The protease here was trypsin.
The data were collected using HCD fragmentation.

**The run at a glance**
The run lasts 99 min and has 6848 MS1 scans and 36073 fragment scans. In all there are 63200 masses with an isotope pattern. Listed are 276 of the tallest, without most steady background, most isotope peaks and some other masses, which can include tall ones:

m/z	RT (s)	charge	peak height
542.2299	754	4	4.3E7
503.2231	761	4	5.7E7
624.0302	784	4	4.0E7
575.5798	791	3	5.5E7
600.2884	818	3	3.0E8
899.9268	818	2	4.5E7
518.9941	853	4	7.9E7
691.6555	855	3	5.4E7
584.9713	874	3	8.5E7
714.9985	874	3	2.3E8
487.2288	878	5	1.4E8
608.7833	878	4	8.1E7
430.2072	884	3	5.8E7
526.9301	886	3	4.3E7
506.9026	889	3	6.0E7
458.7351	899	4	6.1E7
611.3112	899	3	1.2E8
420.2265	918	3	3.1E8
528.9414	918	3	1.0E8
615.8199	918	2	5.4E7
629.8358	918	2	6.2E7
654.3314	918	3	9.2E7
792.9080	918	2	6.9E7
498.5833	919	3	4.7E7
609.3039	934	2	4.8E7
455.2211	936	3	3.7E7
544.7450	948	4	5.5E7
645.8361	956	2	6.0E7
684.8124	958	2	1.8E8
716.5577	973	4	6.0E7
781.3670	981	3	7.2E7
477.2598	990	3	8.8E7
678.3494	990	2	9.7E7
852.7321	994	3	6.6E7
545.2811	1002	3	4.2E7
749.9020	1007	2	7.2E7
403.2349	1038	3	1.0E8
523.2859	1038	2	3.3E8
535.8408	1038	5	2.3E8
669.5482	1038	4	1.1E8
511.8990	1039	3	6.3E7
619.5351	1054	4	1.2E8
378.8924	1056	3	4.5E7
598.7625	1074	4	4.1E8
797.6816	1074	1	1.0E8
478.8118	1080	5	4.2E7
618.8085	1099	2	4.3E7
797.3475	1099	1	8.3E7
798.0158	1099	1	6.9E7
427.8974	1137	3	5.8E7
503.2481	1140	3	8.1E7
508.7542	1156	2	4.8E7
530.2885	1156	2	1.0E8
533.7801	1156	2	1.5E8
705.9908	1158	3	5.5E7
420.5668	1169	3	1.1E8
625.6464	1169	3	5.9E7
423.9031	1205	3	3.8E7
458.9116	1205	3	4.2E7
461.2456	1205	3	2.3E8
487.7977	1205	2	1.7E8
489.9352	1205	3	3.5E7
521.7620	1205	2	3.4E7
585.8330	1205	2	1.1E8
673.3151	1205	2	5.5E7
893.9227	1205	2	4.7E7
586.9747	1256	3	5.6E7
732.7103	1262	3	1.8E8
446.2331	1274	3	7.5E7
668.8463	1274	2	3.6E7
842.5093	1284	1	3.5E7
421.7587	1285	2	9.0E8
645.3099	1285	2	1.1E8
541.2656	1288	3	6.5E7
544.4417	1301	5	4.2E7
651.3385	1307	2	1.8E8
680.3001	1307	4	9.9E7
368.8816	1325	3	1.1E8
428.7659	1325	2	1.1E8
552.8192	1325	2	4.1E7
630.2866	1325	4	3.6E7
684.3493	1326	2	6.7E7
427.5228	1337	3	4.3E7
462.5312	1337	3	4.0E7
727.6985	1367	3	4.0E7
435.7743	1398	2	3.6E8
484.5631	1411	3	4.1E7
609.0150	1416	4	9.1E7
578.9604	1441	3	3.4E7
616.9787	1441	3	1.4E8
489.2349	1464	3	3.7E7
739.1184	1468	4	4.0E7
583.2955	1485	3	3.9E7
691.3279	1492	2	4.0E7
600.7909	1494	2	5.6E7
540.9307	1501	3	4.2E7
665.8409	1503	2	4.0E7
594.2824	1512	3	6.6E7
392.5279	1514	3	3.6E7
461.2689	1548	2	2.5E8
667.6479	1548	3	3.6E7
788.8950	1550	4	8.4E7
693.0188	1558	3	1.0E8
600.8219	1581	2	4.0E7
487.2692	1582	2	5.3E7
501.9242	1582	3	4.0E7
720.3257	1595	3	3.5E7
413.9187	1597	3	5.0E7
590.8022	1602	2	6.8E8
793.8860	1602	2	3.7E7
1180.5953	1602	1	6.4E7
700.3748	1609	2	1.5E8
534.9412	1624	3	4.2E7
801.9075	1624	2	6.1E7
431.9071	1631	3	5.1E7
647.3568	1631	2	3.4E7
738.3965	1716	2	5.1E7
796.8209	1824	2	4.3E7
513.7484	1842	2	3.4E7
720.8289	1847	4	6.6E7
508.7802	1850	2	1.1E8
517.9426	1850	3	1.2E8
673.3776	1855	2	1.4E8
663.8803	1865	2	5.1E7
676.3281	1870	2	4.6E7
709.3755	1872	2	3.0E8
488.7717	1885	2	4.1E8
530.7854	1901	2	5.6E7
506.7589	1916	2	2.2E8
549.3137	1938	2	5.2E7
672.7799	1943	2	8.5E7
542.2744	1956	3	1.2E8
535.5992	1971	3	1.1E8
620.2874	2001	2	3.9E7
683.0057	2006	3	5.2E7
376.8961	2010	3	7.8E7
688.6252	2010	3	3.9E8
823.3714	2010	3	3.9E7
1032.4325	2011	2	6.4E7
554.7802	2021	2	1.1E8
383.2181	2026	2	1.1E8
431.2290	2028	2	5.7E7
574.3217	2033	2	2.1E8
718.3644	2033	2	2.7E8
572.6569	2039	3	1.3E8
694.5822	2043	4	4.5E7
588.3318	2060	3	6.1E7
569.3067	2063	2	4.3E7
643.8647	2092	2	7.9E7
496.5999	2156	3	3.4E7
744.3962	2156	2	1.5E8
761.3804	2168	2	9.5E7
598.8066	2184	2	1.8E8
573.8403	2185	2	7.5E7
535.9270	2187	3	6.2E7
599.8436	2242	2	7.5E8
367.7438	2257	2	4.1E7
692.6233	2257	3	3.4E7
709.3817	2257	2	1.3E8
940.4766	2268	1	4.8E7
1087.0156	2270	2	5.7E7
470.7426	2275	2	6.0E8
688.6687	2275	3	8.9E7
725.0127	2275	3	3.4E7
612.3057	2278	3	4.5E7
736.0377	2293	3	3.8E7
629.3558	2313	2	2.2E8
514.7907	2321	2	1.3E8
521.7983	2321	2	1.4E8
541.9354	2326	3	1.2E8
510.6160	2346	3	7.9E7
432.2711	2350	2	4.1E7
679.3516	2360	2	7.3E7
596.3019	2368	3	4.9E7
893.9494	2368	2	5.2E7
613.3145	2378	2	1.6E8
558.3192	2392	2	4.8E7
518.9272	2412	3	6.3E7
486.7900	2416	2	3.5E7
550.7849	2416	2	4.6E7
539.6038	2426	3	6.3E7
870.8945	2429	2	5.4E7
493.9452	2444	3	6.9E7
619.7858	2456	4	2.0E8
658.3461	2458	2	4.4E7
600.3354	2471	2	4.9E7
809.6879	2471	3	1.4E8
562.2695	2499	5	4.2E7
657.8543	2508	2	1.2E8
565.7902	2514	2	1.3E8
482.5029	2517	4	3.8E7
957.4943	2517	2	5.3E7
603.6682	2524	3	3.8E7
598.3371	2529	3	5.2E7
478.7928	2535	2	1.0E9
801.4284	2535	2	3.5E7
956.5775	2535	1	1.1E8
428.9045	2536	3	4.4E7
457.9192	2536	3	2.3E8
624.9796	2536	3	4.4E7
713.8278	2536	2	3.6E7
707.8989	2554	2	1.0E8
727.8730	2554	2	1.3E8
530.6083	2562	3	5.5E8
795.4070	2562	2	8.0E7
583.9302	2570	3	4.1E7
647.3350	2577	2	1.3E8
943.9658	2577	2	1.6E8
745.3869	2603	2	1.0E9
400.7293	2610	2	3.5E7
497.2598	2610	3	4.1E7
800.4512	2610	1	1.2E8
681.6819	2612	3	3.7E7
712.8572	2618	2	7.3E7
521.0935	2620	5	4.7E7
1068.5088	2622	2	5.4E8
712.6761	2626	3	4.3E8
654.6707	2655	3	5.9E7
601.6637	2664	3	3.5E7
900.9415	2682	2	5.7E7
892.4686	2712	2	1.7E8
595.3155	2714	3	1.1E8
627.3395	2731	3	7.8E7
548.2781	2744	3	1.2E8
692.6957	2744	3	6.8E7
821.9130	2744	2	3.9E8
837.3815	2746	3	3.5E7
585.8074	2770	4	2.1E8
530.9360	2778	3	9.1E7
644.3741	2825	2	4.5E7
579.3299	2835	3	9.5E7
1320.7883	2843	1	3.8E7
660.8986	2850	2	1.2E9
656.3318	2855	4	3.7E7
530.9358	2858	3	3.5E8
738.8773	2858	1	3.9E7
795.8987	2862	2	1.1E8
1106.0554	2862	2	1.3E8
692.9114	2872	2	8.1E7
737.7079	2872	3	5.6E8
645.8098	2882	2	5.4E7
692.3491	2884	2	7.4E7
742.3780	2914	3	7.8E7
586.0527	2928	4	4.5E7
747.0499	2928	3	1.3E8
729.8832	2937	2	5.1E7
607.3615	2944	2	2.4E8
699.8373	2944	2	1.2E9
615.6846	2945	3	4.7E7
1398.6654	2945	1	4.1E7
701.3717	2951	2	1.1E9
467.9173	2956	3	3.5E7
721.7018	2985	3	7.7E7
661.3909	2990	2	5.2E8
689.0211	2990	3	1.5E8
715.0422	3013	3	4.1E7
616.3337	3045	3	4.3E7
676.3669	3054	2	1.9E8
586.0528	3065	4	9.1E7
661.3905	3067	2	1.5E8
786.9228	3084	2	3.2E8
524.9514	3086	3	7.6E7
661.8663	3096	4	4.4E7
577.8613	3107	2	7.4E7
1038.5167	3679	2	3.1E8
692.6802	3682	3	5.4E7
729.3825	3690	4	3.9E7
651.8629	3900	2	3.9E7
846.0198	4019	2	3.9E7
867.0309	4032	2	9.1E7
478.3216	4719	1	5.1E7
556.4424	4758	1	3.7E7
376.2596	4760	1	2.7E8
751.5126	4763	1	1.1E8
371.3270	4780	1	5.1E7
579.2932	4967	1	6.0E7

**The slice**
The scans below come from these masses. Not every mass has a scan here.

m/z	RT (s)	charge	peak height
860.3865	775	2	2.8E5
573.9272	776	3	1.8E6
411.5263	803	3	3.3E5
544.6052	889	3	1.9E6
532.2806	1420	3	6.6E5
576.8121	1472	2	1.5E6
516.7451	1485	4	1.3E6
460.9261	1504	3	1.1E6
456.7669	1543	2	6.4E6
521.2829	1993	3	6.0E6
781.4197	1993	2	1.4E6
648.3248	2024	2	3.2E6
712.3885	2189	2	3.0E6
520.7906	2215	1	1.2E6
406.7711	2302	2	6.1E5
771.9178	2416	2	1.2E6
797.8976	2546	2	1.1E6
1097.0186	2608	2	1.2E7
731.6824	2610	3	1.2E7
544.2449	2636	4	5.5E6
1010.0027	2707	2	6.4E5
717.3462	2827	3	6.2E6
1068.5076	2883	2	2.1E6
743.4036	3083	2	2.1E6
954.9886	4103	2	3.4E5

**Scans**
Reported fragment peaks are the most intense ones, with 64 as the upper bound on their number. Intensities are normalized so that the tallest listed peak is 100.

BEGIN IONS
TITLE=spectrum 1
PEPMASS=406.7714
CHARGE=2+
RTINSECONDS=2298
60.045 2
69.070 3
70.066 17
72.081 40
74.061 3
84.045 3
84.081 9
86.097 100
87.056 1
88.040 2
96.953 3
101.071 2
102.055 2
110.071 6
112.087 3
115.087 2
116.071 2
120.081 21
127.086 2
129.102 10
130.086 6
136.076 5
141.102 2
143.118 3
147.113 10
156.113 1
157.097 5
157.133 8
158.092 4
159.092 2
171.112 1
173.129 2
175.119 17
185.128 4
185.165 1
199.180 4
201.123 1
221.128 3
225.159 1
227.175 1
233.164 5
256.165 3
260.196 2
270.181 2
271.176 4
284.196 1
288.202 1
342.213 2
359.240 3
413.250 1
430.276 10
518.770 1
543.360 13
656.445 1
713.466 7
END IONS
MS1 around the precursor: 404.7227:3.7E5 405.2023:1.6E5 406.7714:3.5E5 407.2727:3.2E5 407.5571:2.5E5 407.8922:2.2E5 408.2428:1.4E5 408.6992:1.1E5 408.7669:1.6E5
Ranking:
* VGILAALR - firm, 99%
Marked peaks: 175.12 = y1 | 288.20 = y2 | 359.24 = y3 | 430.28 = y4 | 543.36 = y5 | 656.45 = y6 | 713.47 = y7 | 157.10 = b2 | 270.18 = b3 | 158.09 = y1-NH3 | 271.18 = y2-NH3 | 342.21 = y3-NH3 | 413.25 = y4-NH3 | 129.10 = a2 | 143.12 = internal GI-CO | 157.13 = internal LA-CO | 171.11 = internal GI | 185.13 = internal LA | 199.18 = internal IL-CO | 227.18 = internal IL | 256.17 = internal LAA | 284.20 = internal GIL | 72.08 = imm. V | 86.10 = imm. L/I | 112.09 = imm. R-NH3

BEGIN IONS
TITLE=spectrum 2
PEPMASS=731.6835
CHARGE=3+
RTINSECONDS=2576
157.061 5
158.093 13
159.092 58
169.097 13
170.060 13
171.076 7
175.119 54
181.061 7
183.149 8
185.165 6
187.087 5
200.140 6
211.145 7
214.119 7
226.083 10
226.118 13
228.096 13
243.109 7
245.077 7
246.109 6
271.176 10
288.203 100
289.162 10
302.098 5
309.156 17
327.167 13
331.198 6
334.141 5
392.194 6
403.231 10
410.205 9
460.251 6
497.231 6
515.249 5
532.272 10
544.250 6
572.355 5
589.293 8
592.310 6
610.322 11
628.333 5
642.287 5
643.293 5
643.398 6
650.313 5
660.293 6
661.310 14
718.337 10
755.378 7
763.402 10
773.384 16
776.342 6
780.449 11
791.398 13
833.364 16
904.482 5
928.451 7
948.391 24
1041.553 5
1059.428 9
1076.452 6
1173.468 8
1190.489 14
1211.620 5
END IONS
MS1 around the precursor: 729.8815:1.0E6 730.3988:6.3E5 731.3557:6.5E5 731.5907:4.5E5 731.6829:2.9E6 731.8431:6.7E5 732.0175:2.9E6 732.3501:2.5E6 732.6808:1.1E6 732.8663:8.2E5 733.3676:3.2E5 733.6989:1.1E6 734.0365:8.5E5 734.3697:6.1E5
Ranking:
* IPAGTTSYLVNQDD(+57.02)EEDLR - speculative, 20%
* LPAGTTSYLVNQDD(+57.02)EEDLR - speculative, 20%
* IPAGTTSYLVNQDDE(+57.02)EDLR - speculative, 15%
* IPAGTTSYLVNQDDEE(+57.02)DLR - speculative, 10%
Marked peaks (first sequence): 175.12 = y1 | 288.20 = y2 | 403.23 = y3 | 532.27 = y4 | 661.31 = y5 | 833.36 = y6 | 948.39 = y7 | 1076.45 = y8 | 1190.49 = y9 | 211.15 = b2 | 628.33 = b7 | 791.40 = b8 | 904.48 = b9 | 158.09 = y1-NH3 | 271.18 = y2-NH3 | 515.25 = y4-NH3 | 1059.43 = y8-NH3 | 1173.47 = y9-NH3 | 610.32 = b7-H2O | 773.38 = b8-H2O | 183.15 = a2 | 763.40 = a8 | 169.10 = internal PA | 214.12 = internal VN | 226.12 = internal PAG | 243.11 = internal NQ | 245.08 = internal ED | 302.10 = internal D(+57.02)E | 327.17 = internal PAGT

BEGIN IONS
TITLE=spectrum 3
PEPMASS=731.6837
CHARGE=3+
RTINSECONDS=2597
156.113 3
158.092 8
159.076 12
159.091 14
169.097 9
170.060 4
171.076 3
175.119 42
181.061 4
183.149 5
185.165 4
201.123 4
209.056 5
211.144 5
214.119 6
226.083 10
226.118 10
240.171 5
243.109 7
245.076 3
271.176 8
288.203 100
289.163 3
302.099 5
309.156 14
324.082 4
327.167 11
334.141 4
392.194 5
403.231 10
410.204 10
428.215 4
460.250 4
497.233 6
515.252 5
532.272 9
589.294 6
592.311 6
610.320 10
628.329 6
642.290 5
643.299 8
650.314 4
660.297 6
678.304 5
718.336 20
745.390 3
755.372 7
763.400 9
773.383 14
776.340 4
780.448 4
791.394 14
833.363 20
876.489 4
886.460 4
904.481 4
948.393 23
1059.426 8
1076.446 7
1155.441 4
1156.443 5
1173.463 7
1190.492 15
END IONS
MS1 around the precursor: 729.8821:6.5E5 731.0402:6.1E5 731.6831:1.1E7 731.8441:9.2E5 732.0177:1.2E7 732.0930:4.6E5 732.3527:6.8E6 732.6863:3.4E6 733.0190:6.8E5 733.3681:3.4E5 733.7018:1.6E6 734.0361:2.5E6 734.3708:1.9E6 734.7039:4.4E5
Ranking:
* IPAGTTSYLVNQDDE(+57.02)EDLR - speculative, 20%
* LPAGTTSYLVNQDDE(+57.02)EDLR - speculative, 20%
* IPAGTTSYLVNQDDEE(+57.02)DLR - speculative, 20%
* IPAGTTSYLVNQDDEED(+57.02)LR - speculative, 10%
Marked peaks (first sequence): 175.12 = y1 | 288.20 = y2 | 403.23 = y3 | 532.27 = y4 | 718.34 = y5 | 833.36 = y6 | 948.39 = y7 | 1076.45 = y8 | 1190.49 = y9 | 211.14 = b2 | 628.33 = b7 | 791.39 = b8 | 904.48 = b9 | 158.09 = y1-NH3 | 271.18 = y2-NH3 | 1059.43 = y8-NH3 | 1173.46 = y9-NH3 | 610.32 = b7-H2O | 773.38 = b8-H2O | 886.46 = b9-H2O | 183.15 = a2 | 763.40 = a8 | 159.08 = internal GT | 169.10 = internal PA | 214.12 = internal VN | 226.12 = internal PAG | 243.11 = internal NQ | 245.08 = internal ED | 302.10 = internal DE(+57.02) | 327.17 = internal PAGT | 428.22 = internal PAGTT

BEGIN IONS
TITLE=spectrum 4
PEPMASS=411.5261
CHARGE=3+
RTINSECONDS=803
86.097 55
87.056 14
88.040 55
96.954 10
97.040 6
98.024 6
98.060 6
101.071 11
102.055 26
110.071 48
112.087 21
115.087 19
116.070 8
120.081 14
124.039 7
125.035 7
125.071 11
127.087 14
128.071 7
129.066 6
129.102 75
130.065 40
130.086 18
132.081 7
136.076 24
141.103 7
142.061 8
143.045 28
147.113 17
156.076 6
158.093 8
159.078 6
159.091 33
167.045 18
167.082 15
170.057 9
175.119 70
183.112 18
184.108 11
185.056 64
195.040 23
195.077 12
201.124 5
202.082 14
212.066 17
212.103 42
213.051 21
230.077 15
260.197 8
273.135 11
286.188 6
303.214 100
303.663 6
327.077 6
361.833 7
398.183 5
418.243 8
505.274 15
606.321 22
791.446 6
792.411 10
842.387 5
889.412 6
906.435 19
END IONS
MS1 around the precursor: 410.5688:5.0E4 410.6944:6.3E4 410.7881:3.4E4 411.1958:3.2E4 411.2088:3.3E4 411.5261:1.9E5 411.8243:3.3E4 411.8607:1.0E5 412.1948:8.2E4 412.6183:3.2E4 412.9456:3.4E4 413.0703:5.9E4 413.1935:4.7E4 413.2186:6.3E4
Ranking:
* DNPNWTSDKR - firm, 99%
Marked peaks: 175.12 = y1 | 303.21 = y2 | 418.24 = y3 | 505.27 = y4 | 606.32 = y5 | 303.66 = y5++ | 792.41 = y6 | 906.44 = y7 | 230.08 = b2 | 158.09 = y1-NH3 | 286.19 = y2-NH3 | 889.41 = y7-NH3 | 212.07 = b2-H2O | 213.05 = b2-NH3 | 88.04 = a1 | 202.08 = a2 | 398.18 = internal PNW | 87.06 = imm. N | 112.09 = imm. R-NH3 | 159.09 = imm. W

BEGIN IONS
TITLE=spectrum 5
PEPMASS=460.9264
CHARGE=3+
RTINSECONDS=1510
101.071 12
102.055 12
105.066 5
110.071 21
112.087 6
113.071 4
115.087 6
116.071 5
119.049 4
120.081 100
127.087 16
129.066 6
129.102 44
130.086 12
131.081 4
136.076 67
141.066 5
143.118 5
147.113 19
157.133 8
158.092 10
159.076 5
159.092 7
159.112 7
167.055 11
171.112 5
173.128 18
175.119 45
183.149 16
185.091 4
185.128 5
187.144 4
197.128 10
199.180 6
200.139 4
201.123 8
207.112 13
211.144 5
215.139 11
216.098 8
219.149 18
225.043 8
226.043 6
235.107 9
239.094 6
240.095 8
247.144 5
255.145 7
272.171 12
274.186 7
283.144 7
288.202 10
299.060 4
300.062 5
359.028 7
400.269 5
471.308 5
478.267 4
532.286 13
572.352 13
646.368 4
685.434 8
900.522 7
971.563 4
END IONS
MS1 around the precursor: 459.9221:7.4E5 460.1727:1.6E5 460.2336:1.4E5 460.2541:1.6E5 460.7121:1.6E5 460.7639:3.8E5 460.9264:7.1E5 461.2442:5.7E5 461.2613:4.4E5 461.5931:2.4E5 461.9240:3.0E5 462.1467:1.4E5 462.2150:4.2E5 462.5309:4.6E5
Ranking:
* VFYASQLTAKPR - tentative, 50%
* VFYASQITAKPR - tentative, 50%
I/L variants: identical fragment masses.
Marked peaks (first sequence): 175.12 = y1 | 272.17 = y2 | 400.27 = y3 | 471.31 = y4 | 572.35 = y5 | 685.43 = y6 | 900.52 = y8 | 971.56 = y9 | 247.14 = b2 | 158.09 = y1-NH3 | 255.15 = y2-NH3 | 219.15 = a2 | 131.08 = internal AS-CO | 141.07 = internal AS-H2O | 159.08 = internal AS | 187.14 = internal LT-CO | 197.13 = internal LT-H2O | 200.14 = internal AK | 207.11 = internal YA-CO | 215.14 = internal LT | 216.10 = internal SQ | 235.11 = internal YA | 101.07 = imm. Q | 112.09 = imm. R-NH3 | 120.08 = imm. F | 136.08 = imm. Y

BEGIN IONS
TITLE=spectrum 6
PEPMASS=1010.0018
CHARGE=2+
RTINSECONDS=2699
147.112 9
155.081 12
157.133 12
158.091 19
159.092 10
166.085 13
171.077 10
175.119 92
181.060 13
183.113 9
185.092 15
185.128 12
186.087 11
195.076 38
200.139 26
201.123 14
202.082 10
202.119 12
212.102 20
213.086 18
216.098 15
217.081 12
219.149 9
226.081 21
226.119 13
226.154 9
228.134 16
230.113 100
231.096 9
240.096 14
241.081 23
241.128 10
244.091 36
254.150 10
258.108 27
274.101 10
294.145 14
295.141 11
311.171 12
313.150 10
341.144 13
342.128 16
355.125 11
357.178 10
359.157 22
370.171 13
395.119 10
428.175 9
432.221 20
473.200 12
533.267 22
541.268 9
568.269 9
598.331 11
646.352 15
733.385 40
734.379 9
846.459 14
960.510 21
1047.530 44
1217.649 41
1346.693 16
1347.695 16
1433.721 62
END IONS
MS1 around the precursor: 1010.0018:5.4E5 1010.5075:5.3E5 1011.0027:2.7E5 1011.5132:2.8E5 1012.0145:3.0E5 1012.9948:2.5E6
Ranking:
* TQENISEGISNISLTGAER - firm, 99%
Marked peaks: 175.12 = y1 | 432.22 = y4 | 533.27 = y5 | 646.35 = y6 | 733.39 = y7 | 846.46 = y8 | 960.51 = y9 | 1217.65 = y12 | 1346.69 = y13 | 1433.72 = y14 | 230.11 = b2 | 359.16 = b3 | 473.20 = b4 | 158.09 = y1-NH3 | 212.10 = b2-H2O | 213.09 = b2-NH3 | 341.14 = b3-H2O | 342.13 = b3-NH3 | 568.27 = b5-H2O | 202.12 = a2 | 183.11 = internal IS-H2O | 200.14 = internal NI-CO | 201.12 = internal IS | 202.08 = internal SN | 216.10 = internal EN-CO | 217.08 = internal SE | 226.08 = internal EN-H2O | 228.13 = internal NI | 240.10 = internal QE-H2O | 244.09 = internal EN | 258.11 = internal QE | 274.10 = internal SEG | 357.18 = internal ENI | 1347.70 = y13 iso1

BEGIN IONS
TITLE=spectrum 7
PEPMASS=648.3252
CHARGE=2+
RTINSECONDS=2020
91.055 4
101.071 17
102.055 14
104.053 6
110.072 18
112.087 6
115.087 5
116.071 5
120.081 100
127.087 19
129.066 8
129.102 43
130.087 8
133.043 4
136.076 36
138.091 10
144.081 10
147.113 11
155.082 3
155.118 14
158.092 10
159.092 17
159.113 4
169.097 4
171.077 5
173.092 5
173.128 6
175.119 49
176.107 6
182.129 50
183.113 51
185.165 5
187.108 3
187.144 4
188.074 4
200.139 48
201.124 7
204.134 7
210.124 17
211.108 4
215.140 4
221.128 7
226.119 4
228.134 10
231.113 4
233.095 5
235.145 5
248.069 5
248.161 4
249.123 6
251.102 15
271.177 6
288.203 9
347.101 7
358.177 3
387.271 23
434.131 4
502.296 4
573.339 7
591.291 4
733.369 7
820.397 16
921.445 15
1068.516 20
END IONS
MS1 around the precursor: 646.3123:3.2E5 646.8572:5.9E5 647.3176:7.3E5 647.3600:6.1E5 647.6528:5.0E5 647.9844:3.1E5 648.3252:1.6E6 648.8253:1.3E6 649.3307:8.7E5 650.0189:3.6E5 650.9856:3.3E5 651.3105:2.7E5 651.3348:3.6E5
Ranking:
* QVFTSC(+57.02)ADVLR - firm, 99%
Marked peaks: 175.12 = y1 | 288.20 = y2 | 387.27 = y3 | 502.30 = y4 | 573.34 = y5 | 733.37 = y6 | 820.40 = y7 | 921.45 = y8 | 1068.52 = y9 | 228.13 = b2 | 158.09 = y1-NH3 | 271.18 = y2-NH3 | 210.12 = b2-H2O | 211.11 = b2-NH3 | 358.18 = b3-NH3 | 101.07 = a1 | 200.14 = a2 | 221.13 = internal FT-CO | 231.11 = internal FT-H2O | 248.07 = internal SC(+57.02) | 249.12 = internal FT | 347.10 = internal C(+57.02)AD | 434.13 = internal SC(+57.02)AD | 112.09 = imm. R-NH3 | 120.08 = imm. F | 133.04 = imm. C(cam)

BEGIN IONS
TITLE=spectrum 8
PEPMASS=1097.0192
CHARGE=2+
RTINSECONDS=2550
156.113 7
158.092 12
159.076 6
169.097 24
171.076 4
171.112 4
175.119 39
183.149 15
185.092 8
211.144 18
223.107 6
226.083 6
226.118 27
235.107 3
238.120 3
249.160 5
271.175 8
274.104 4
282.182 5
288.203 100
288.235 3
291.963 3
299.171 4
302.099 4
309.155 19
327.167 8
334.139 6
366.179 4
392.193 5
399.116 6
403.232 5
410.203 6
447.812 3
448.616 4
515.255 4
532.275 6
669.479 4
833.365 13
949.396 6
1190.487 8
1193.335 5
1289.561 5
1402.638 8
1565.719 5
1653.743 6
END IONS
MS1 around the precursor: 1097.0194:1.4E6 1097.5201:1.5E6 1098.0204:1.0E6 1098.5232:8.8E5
Ranking:
* IPAGTTSYLVNQDDE(+57.02)EDLR - speculative, 25%
* IPAGTTSYLVNQDD(+57.02)EEDLR - speculative, 20%
* LPAGTTSYLVNQDD(+57.02)EEDLR - speculative, 20%
Marked peaks (first sequence): 175.12 = y1 | 288.20 = y2 | 403.23 = y3 | 532.28 = y4 | 833.37 = y6 | 1190.49 = y9 | 1289.56 = y10 | 1402.64 = y11 | 1565.72 = y12 | 211.14 = b2 | 282.18 = b3 | 158.09 = y1-NH3 | 271.18 = y2-NH3 | 515.26 = y4-NH3 | 183.15 = a2 | 159.08 = internal GT | 169.10 = internal PA | 226.12 = internal PAG | 274.10 = internal DE(+57.02)-CO | 302.10 = internal DE(+57.02) | 327.17 = internal PAGT

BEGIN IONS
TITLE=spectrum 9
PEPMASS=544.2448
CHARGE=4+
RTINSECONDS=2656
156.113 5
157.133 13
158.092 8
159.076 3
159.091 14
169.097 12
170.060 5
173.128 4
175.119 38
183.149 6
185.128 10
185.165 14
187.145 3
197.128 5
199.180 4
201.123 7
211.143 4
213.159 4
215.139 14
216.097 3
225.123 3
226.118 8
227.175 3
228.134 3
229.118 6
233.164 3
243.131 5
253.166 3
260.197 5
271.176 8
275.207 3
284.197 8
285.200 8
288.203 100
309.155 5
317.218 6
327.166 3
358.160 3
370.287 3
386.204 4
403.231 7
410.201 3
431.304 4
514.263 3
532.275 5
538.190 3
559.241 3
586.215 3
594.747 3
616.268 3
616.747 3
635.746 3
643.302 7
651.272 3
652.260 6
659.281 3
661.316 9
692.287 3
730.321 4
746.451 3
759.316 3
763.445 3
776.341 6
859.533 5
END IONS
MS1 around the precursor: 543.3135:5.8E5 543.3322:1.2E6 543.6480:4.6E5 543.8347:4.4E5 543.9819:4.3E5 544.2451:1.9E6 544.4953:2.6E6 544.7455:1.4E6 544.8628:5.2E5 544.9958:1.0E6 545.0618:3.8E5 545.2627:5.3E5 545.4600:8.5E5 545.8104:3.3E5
Ranking:
* IPAGTTSYLVNQDDEEDLR, carrying a calcium ion in place of two protons (+37.947 Da) at an undetermined site - tentative, 45%
* LPAGTTSYLVNQDDEEDLR with a calcium ion in place of two protons (+37.947 Da); the site is not settled - tentative, 45%
I/L variants: identical fragment masses.
Marked peaks (first sequence): 175.12 = y1 | 288.20 = y2 | 403.23 = y3 | 532.28 = y4 | 661.32 = y5 | 776.34 = y6 | 586.22 = y9++ | 635.75 = y10++ | 692.29 = y11++ | 211.14 = b2 | 158.09 = y1-NH3 | 271.18 = y2-NH3 | 386.20 = y3-NH3 | 514.26 = y4-H2O | 643.30 = y5-H2O | 759.32 = y6-NH3 | 183.15 = a2 | 159.08 = internal GT | 169.10 = internal PA | 185.17 = internal LV-CO | 201.12 = internal DL-CO | 213.16 = internal LV | 226.12 = internal PAG | 229.12 = internal DL | 327.17 = internal PAGT | 358.16 = internal EDL

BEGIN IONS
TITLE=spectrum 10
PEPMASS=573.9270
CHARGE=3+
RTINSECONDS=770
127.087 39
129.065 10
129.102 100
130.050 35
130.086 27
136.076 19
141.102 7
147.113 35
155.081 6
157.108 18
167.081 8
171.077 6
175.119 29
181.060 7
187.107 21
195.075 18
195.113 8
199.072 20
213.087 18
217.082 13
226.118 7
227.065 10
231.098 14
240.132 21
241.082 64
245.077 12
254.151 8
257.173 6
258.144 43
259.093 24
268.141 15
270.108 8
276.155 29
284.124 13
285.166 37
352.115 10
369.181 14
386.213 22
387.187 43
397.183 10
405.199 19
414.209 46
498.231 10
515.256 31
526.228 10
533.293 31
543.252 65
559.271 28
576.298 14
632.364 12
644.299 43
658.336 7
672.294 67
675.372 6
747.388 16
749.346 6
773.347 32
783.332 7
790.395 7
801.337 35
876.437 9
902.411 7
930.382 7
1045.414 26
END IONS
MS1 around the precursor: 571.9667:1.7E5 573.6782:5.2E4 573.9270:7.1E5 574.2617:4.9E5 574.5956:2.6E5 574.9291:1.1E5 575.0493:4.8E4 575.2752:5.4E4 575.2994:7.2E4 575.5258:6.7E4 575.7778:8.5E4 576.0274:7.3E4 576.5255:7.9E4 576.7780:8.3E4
Ranking:
* RQEEEEEDVK(+43.01)EEK - good, 90%
Marked peaks: 147.11 = y1 | 276.16 = y2 | 405.20 = y3 | 576.30 = y4 | 675.37 = y5 | 790.40 = y6 | 285.17 = b2 | 414.21 = b3 | 543.25 = b4 | 672.29 = b5 | 801.34 = b6 | 930.38 = b7 | 1045.41 = b8 | 129.10 = y1-H2O | 130.09 = y1-NH3 | 258.14 = y2-H2O | 387.19 = y3-H2O | 559.27 = y4-NH3 | 658.34 = y5-NH3 | 902.41 = y7-NH3 | 268.14 = b2-NH3 | 397.18 = b3-NH3 | 526.23 = b4-NH3 | 783.33 = b6-H2O | 257.17 = a2 | 386.21 = a3 | 515.26 = a4 | 644.30 = a5 | 773.35 = a6 | 217.08 = internal ED-CO | 227.07 = internal ED-H2O | 231.10 = internal EE-CO | 241.08 = internal EE-H2O | 245.08 = internal ED | 259.09 = internal EE

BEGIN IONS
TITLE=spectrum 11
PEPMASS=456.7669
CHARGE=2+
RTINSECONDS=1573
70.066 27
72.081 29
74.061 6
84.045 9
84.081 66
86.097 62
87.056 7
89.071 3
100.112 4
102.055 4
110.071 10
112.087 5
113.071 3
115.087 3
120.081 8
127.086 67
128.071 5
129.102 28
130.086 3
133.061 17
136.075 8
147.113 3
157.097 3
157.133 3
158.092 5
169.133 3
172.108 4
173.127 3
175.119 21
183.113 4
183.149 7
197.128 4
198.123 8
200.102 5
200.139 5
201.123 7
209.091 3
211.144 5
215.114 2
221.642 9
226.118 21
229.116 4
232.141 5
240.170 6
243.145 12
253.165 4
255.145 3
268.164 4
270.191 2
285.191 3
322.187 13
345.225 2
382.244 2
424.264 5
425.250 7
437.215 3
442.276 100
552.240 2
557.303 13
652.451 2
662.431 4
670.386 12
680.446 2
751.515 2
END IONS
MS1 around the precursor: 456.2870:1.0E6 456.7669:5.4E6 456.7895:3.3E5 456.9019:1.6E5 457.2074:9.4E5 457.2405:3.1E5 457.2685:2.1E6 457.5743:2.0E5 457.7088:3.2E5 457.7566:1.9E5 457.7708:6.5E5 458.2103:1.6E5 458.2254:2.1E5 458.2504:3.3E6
Ranking:
* AK(+43.01)LDPLGR - fair, 80%
* (+43.01)-AKLDPLGR - speculative, 10%
Localization is not certain.
Marked peaks (first sequence): 175.12 = y1 | 232.14 = y2 | 345.23 = y3 | 442.28 = y4 | 221.64 = y4++ | 557.30 = y5 | 670.39 = y6 | 243.15 = b2 | 158.09 = y1-NH3 | 215.11 = y2-NH3 | 424.26 = y4-H2O | 425.25 = y4-NH3 | 226.12 = b2-NH3 | 183.15 = internal PL-CO | 201.12 = internal LD-CO | 211.14 = internal PL | 229.12 = internal LD | 268.16 = internal PLG | 285.19 = internal K(+43.01)L | 70.07 = imm. P | 86.10 = imm. L/I | 112.09 = imm. R-NH3

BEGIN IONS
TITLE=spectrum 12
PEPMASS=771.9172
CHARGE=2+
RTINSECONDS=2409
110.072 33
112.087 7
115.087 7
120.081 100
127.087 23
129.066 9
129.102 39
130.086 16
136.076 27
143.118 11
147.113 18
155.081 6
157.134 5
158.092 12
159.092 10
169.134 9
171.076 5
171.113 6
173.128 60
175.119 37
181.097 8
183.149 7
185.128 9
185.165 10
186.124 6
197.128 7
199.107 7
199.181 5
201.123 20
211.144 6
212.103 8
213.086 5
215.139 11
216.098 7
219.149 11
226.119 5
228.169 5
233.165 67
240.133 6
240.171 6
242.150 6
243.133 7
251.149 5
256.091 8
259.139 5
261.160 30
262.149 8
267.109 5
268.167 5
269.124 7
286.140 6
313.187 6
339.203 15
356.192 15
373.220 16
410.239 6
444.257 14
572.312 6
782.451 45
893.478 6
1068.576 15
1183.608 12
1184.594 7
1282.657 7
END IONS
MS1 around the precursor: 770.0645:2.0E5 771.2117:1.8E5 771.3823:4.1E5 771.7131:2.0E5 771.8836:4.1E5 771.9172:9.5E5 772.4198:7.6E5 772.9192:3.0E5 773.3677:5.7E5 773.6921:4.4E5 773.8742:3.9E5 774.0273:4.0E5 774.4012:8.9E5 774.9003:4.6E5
Ranking:
* LFVDGTQPLQAPTR - firm, 99%
Marked peaks: 175.12 = y1 | 373.22 = y3 | 444.26 = y4 | 572.31 = y5 | 782.45 = y7 | 1068.58 = y10 | 1183.61 = y11 | 261.16 = b2 | 158.09 = y1-NH3 | 259.14 = y2-NH3 | 356.19 = y3-NH3 | 893.48 = y8-NH3 | 233.17 = a2 | 171.11 = internal PT-CO | 181.10 = internal PT-H2O | 183.15 = internal PL-CO | 199.11 = internal PT | 211.14 = internal PL | 226.12 = internal QP | 242.15 = internal LQ | 313.19 = internal LQA | 339.20 = internal QPL | 410.24 = internal PLQA | 112.09 = imm. R-NH3 | 120.08 = imm. F

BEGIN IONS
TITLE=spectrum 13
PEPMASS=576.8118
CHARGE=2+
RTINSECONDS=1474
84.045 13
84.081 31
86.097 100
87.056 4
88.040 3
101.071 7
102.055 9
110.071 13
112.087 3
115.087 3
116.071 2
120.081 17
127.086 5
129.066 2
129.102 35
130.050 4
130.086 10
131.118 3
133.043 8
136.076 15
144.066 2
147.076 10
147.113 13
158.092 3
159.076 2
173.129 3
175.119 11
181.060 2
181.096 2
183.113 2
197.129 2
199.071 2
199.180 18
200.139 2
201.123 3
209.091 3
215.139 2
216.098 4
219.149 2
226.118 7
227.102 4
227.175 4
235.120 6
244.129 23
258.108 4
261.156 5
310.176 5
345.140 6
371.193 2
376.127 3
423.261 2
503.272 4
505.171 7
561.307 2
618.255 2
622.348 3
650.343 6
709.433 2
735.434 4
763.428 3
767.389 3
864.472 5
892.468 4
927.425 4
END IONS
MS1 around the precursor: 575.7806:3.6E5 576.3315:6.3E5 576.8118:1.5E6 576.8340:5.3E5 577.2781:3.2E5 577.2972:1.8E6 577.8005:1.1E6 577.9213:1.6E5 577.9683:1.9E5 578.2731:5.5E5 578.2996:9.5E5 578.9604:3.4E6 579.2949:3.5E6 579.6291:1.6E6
Ranking:
* RFQAFLENK - firm, 99%
Marked peaks: 147.11 = y1 | 261.16 = y2 | 503.27 = b4 | 650.34 = b5 | 763.43 = b6 | 892.47 = b7 | 129.10 = y1-H2O | 130.09 = y1-NH3 | 244.13 = y2-NH3 | 622.35 = a5 | 735.43 = a6 | 864.47 = a7 | 84.05 = imm. E-H2O | 84.08 = imm. K-NH3 | 86.10 = imm. L/I | 87.06 = imm. N | 101.07 = imm. Q | 102.06 = imm. E | 112.09 = imm. R-NH3 | 120.08 = imm. F

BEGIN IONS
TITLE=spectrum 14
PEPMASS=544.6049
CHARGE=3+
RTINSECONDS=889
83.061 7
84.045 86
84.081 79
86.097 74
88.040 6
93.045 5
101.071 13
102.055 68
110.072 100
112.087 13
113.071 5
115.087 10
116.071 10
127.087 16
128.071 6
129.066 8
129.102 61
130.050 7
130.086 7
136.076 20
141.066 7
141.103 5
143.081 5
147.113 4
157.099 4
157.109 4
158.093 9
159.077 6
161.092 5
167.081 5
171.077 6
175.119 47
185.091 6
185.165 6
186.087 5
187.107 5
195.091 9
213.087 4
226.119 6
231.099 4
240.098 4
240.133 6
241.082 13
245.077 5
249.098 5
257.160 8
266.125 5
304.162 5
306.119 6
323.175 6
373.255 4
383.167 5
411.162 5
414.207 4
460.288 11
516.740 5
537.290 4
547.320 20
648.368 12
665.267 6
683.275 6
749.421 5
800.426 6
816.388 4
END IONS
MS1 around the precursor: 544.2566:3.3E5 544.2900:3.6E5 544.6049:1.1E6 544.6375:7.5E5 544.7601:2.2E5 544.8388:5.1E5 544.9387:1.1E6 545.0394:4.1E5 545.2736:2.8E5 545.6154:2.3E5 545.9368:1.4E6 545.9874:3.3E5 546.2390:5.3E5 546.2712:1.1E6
Ranking:
* GSEHQGSLSTTSSVVR - firm, 99%
Marked peaks: 175.12 = y1 | 373.26 = y3 | 460.29 = y4 | 547.32 = y5 | 648.37 = y6 | 749.42 = y7 | 411.16 = b4 | 683.28 = b7 | 157.11 = y1-H2O | 158.09 = y1-NH3 | 257.16 = y2-NH3 | 665.27 = b7-H2O | 383.17 = a4 | 84.05 = imm. E-H2O | 86.10 = imm. L/I | 101.07 = imm. Q | 102.06 = imm. E | 110.07 = imm. H | 112.09 = imm. R-NH3

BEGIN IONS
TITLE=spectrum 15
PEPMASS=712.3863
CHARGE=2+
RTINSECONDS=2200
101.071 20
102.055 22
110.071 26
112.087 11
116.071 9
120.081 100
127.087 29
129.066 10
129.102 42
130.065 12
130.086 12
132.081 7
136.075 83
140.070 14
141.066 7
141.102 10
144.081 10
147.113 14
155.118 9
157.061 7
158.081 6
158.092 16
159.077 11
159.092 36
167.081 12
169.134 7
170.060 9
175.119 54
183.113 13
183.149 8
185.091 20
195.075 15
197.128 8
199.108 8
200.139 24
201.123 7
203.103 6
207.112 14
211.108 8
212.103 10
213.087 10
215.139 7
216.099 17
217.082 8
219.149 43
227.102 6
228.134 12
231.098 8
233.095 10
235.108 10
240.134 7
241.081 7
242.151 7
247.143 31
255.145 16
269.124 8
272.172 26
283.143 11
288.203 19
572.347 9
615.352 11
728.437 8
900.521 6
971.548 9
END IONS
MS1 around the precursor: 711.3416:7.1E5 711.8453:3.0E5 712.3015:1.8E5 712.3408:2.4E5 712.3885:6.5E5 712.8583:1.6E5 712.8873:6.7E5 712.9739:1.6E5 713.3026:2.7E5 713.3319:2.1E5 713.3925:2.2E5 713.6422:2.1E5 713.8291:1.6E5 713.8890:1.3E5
Ranking:
* VFYASQLTAK(+43.01)PR - speculative, 15%
* VFYASQITAK(+43.01)PR - speculative, 15%
I/L variants: identical fragment masses.
Marked peaks (first sequence): 175.12 = y1 | 272.17 = y2 | 615.35 = y5 | 728.44 = y6 | 247.14 = b2 | 158.09 = y1-NH3 | 255.15 = y2-NH3 | 219.15 = a2 | 101.07 = imm. Q | 112.09 = imm. R-NH3 | 120.08 = imm. F | 136.08 = imm. Y

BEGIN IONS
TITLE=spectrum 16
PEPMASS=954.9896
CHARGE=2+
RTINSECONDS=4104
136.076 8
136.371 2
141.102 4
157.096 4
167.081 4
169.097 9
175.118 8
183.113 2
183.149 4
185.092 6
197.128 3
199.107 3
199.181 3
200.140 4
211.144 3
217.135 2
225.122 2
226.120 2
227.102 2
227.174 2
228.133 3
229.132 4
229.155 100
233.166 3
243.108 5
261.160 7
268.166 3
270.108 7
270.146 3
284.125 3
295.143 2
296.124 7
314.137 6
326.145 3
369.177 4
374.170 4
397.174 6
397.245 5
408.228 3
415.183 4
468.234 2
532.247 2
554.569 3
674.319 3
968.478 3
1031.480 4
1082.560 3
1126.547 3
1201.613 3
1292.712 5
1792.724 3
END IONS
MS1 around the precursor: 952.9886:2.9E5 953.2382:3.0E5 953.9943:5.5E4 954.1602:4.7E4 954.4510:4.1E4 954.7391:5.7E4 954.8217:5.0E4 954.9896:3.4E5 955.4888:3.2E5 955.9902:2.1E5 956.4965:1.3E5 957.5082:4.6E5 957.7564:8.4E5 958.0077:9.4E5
Ranking:
* IFFANQTYLPSETPAPL - tentative, 50%
Marked peaks: 229.16 = y2 | 397.25 = y4 | 261.16 = b2 | 408.23 = b3 | 211.14 = y2-H2O | 233.17 = a2 | 141.10 = internal PA-CO | 157.10 = internal PS-CO | 167.08 = internal PS-H2O | 169.10 = internal PA | 185.09 = internal PS | 199.11 = internal TP | 243.11 = internal NQ | 270.15 = internal TPA | 295.14 = internal FF | 296.12 = internal PSE-H2O | 314.14 = internal PSE | 415.18 = internal PSET | 136.08 = imm. Y

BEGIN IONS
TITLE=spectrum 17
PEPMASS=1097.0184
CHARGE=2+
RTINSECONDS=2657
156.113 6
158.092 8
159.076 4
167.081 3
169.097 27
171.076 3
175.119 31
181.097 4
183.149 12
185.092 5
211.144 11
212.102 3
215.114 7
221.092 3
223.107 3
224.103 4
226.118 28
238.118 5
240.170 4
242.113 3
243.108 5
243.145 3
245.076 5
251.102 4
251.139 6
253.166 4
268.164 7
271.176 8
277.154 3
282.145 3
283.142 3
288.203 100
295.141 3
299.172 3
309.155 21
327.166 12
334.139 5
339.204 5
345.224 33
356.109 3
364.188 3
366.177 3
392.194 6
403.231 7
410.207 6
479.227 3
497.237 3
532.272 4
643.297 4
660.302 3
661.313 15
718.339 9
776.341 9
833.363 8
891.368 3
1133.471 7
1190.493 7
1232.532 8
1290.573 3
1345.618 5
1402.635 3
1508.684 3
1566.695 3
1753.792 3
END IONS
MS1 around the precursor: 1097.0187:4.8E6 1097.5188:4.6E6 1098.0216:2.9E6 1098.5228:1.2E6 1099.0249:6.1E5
Ranking:
* (+57.02)-IPAGTTSYLVNQDDEEDLR - speculative, 35%
* (+57.02)-LPAGTTSYLVNQDDEEDLR - speculative, 35%
I/L variants: identical fragment masses.
Marked peaks (first sequence): 175.12 = y1 | 288.20 = y2 | 403.23 = y3 | 532.27 = y4 | 661.31 = y5 | 776.34 = y6 | 891.37 = y7 | 1133.47 = y9 | 1232.53 = y10 | 1345.62 = y11 | 1508.68 = y12 | 268.16 = b2 | 339.20 = b3 | 158.09 = y1-NH3 | 271.18 = y2-NH3 | 643.30 = y5-H2O | 240.17 = a2 | 159.08 = internal GT | 169.10 = internal PA | 215.11 = internal NQ-CO | 223.11 = internal SY-CO | 226.12 = internal PAG | 243.11 = internal NQ | 245.08 = internal DE | 251.10 = internal SY | 277.15 = internal YL | 327.17 = internal PAGT | 364.19 = internal SYL

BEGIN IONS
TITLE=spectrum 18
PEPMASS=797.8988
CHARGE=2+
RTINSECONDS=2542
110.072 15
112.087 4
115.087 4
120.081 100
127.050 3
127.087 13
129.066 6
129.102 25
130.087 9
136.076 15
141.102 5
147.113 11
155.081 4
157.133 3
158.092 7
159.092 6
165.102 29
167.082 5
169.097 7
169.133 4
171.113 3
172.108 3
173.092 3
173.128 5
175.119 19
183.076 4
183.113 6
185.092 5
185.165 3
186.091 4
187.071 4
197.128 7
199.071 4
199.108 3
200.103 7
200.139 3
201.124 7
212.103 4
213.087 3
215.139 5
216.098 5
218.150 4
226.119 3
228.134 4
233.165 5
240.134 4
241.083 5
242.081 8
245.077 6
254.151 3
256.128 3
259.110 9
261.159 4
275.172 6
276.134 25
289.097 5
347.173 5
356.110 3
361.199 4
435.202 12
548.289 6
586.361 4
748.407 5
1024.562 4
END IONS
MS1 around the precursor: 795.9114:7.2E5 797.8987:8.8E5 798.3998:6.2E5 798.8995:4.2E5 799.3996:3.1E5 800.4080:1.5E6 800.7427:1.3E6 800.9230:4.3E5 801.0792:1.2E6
Ranking:
* FQAQSDAVSLIC(+57.02)GAK - firm, 99%
Marked peaks: 147.11 = y1 | 218.15 = y2 | 275.17 = y3 | 435.20 = y4 | 548.29 = y5 | 748.41 = y7 | 276.13 = b2 | 347.17 = b3 | 129.10 = y1-H2O | 130.09 = y1-NH3 | 200.14 = y2-H2O | 201.12 = y2-NH3 | 259.11 = b2-NH3 | 289.10 = internal C(+57.02)GA | 120.08 = imm. F

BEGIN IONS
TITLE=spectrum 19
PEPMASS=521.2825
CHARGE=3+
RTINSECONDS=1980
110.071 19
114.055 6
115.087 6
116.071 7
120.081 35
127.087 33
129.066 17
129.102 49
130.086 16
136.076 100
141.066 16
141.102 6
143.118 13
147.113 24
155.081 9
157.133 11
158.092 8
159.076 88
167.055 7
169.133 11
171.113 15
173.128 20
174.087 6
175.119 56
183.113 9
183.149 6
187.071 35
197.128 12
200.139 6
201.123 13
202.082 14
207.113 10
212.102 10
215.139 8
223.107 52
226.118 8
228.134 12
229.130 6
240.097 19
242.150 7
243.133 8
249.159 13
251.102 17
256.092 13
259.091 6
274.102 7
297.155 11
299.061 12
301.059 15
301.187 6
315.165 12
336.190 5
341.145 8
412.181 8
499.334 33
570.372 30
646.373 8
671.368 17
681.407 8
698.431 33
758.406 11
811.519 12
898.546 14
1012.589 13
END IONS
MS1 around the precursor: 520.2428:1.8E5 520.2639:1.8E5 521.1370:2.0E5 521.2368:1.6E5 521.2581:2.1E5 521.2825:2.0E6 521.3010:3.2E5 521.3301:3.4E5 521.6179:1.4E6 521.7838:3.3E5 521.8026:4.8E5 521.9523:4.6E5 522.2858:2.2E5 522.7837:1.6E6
Ranking:
* DASYLNSLQAPVKR - firm, 99%
Marked peaks: 175.12 = y1 | 499.33 = y4 | 570.37 = y5 | 698.43 = y6 | 811.52 = y7 | 898.55 = y8 | 1012.59 = y9 | 187.07 = b2 | 274.10 = b3 | 158.09 = y1-NH3 | 681.41 = y6-NH3 | 256.09 = b3-H2O | 159.08 = a2 | 169.13 = internal PV-CO | 173.13 = internal SL-CO | 174.09 = internal NS-CO | 183.11 = internal SL-H2O | 197.13 = internal PV | 200.14 = internal LN-CO | 201.12 = internal SL | 202.08 = internal NS | 223.11 = internal SY-CO | 228.13 = internal LN | 242.15 = internal LQ | 251.10 = internal SY | 297.16 = internal QAP | 315.17 = internal LNS | 136.08 = imm. Y

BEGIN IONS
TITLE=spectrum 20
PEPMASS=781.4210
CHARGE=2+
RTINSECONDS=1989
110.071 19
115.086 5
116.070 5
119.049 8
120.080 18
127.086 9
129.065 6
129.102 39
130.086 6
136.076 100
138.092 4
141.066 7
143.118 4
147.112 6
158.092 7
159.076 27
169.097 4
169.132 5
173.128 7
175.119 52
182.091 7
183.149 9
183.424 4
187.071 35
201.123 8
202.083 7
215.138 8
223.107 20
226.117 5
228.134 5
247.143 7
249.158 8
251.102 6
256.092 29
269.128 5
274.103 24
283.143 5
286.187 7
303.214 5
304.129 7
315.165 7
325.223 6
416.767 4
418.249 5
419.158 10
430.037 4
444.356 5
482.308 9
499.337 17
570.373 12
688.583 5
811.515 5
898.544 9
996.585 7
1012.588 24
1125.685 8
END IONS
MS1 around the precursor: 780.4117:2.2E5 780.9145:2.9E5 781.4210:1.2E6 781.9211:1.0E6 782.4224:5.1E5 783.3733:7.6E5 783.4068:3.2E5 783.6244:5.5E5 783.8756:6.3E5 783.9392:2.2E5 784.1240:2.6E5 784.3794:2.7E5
The same neutral mass as scan 19, in a different charge state and at about the same time. The peaks in common include that scan's b2, b3, y1, y4, y5, y7, y8 and y9.
Ranking:
* DASYLNSLQAPVKR - firm, 99%
Marked peaks: 175.12 = y1 | 303.21 = y2 | 499.34 = y4 | 570.37 = y5 | 811.52 = y7 | 898.54 = y8 | 1012.59 = y9 | 1125.69 = y10 | 187.07 = b2 | 274.10 = b3 | 158.09 = y1-NH3 | 286.19 = y2-NH3 | 482.31 = y4-NH3 | 256.09 = b3-H2O | 419.16 = b4-H2O | 159.08 = a2 | 169.10 = internal AP | 173.13 = internal SL-CO | 201.12 = internal SL | 202.08 = internal NS | 223.11 = internal SY-CO | 228.13 = internal LN | 251.10 = internal SY | 315.17 = internal LNS | 325.22 = internal PVK | 136.08 = imm. Y

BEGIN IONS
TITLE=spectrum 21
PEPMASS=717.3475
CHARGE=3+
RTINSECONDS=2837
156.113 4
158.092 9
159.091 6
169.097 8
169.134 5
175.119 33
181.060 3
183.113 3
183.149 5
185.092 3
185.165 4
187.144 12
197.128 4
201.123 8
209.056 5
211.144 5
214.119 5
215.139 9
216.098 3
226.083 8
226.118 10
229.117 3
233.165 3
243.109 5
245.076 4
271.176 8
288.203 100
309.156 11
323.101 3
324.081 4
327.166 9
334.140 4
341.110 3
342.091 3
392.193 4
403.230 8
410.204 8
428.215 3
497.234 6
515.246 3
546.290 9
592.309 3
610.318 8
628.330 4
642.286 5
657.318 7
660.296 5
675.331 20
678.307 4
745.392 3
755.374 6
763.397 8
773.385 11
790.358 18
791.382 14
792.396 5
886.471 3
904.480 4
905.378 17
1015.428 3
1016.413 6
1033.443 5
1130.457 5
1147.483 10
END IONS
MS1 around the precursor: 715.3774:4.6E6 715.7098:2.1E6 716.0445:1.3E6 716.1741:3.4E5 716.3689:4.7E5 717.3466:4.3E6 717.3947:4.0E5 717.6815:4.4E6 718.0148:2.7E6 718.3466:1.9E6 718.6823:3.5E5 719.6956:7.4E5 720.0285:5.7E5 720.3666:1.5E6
Ranking:
* IPAGTTSYLVNQDDEE(+14.02)DLR - tentative, 40%
* LPAGTTSYLVNQDDEE(+14.02)DLR - tentative, 40%
* IPAGTTSYLVNQDDE(+14.02)EDLR - speculative, 5%
Marked peaks (first sequence): 175.12 = y1 | 288.20 = y2 | 403.23 = y3 | 546.29 = y4 | 675.33 = y5 | 790.36 = y6 | 905.38 = y7 | 1033.44 = y8 | 1147.48 = y9 | 211.14 = b2 | 628.33 = b7 | 904.48 = b9 | 158.09 = y1-NH3 | 271.18 = y2-NH3 | 657.32 = y5-H2O | 1015.43 = y8-H2O | 1016.41 = y8-NH3 | 1130.46 = y9-NH3 | 610.32 = b7-H2O | 773.39 = b8-H2O | 886.47 = b9-H2O | 183.15 = a2 | 169.10 = internal PA | 201.12 = internal DL-CO | 214.12 = internal VN | 226.12 = internal PAG | 229.12 = internal DL | 243.11 = internal NQ | 245.08 = internal DE | 327.17 = internal PAGT | 428.22 = internal PAGTT | 515.25 = internal PAGTTS

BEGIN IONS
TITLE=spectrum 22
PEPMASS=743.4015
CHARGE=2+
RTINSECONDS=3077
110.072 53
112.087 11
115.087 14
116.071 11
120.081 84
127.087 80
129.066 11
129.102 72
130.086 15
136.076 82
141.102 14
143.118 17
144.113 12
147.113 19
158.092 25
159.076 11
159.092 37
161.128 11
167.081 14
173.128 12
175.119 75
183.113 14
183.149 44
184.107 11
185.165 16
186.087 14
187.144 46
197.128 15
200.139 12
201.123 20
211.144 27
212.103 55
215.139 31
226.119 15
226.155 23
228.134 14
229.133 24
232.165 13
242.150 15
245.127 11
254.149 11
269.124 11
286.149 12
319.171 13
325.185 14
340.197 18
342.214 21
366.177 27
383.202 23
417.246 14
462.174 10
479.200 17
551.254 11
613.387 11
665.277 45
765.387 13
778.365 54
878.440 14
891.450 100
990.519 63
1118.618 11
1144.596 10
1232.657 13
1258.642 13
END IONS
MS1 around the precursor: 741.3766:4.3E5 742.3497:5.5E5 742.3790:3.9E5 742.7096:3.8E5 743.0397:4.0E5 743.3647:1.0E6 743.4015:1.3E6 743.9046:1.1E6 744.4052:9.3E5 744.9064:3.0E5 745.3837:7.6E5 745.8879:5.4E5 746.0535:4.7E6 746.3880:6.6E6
Ranking:
* LPNK(+43.01)VLLWC(+57.02)GSR - fair, 80%
* (+43.01)-LPNKVLLWC(+57.02)GSR - speculative, 10%
Localization is not certain.
Marked peaks (first sequence): 175.12 = y1 | 319.17 = y3 | 479.20 = y4 | 665.28 = y5 | 778.37 = y6 | 891.45 = y7 | 990.52 = y8 | 211.14 = b2 | 325.19 = b3 | 158.09 = y1-NH3 | 245.13 = y2-NH3 | 462.17 = y4-NH3 | 1144.60 = y9-NH3 | 1258.64 = y10-NH3 | 183.15 = a2 | 383.20 = internal PNK(+43.01) | 112.09 = imm. R-NH3 | 159.09 = imm. W

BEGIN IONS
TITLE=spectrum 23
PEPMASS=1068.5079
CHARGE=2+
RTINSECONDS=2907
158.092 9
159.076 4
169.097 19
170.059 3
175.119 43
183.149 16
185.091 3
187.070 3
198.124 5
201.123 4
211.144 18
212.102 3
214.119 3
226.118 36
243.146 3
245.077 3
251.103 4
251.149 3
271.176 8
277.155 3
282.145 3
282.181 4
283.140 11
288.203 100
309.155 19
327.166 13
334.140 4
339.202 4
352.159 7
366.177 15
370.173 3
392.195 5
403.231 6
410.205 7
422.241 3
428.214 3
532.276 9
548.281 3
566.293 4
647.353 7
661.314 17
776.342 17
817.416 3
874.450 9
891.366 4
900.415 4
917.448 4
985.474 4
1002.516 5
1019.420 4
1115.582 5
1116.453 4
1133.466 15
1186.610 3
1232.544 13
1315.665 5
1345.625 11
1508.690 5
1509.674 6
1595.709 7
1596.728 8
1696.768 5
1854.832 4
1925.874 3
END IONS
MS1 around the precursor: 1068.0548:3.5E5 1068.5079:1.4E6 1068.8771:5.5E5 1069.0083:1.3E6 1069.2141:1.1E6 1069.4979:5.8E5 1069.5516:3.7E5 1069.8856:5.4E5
Ranking:
* IPAGTTSYLVNQDDEEDLR - tentative, 50%
* LPAGTTSYLVNQDDEEDLR - tentative, 50%
I/L variants: identical fragment masses.
Marked peaks (first sequence): 175.12 = y1 | 288.20 = y2 | 403.23 = y3 | 532.28 = y4 | 661.31 = y5 | 776.34 = y6 | 891.37 = y7 | 1019.42 = y8 | 1133.47 = y9 | 1232.54 = y10 | 1345.63 = y11 | 1508.69 = y12 | 1595.71 = y13 | 1696.77 = y14 | 1854.83 = y16 | 1925.87 = y17 | 211.14 = b2 | 282.18 = b3 | 339.20 = b4 | 158.09 = y1-NH3 | 271.18 = y2-NH3 | 1116.45 = y9-NH3 | 422.24 = b5-H2O | 183.15 = a2 | 159.08 = internal GT | 169.10 = internal PA | 214.12 = internal VN | 226.12 = internal PAG | 245.08 = internal DE | 251.10 = internal SY | 277.16 = internal YL | 327.17 = internal PAGT | 428.21 = internal PAGTT

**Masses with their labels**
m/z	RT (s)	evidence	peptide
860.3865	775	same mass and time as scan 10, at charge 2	RQEEEEEDVK(+43.01)EEK
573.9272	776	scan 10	RQEEEEEDVK(+43.01)EEK
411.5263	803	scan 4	DNPNWTSDKR
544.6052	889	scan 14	GSEHQGSLSTTSSVVR
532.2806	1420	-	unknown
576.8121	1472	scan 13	RFQAFLENK
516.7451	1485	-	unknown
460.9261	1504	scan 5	VFYASQLTAKPR (I or L uncertain)
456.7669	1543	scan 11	AK(+43.01)LDPLGR (site uncertain)
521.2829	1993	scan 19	DASYLNSLQAPVKR
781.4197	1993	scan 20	DASYLNSLQAPVKR
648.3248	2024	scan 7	QVFTSC(+57.02)ADVLR
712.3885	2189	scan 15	VFYASQLTAK(+43.01)PR (only a guess)
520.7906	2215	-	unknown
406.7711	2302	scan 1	VGILAALR
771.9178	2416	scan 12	LFVDGTQPLQAPTR
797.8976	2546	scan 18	FQAQSDAVSLIC(+57.02)GAK
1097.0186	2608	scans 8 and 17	(+57.02)-IPAGTTSYLVNQDDEEDLR (only a guess)
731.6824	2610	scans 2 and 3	IPAGTTSYLVNQDDE(+57.02)EDLR (only a guess)
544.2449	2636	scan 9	IPAGTTSYLVNQDDEEDLR plus a calcium ion in place of two protons (+37.947 Da), site not determined (I or L uncertain)
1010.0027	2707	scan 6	TQENISEGISNISLTGAER
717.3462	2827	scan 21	IPAGTTSYLVNQDDEE(+14.02)DLR (site uncertain)
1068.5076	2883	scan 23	IPAGTTSYLVNQDDEEDLR (I or L uncertain)
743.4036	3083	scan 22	LPNK(+43.01)VLLWC(+57.02)GSR (site uncertain)
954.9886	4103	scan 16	IFFANQTYLPSETPAPL (uncertain)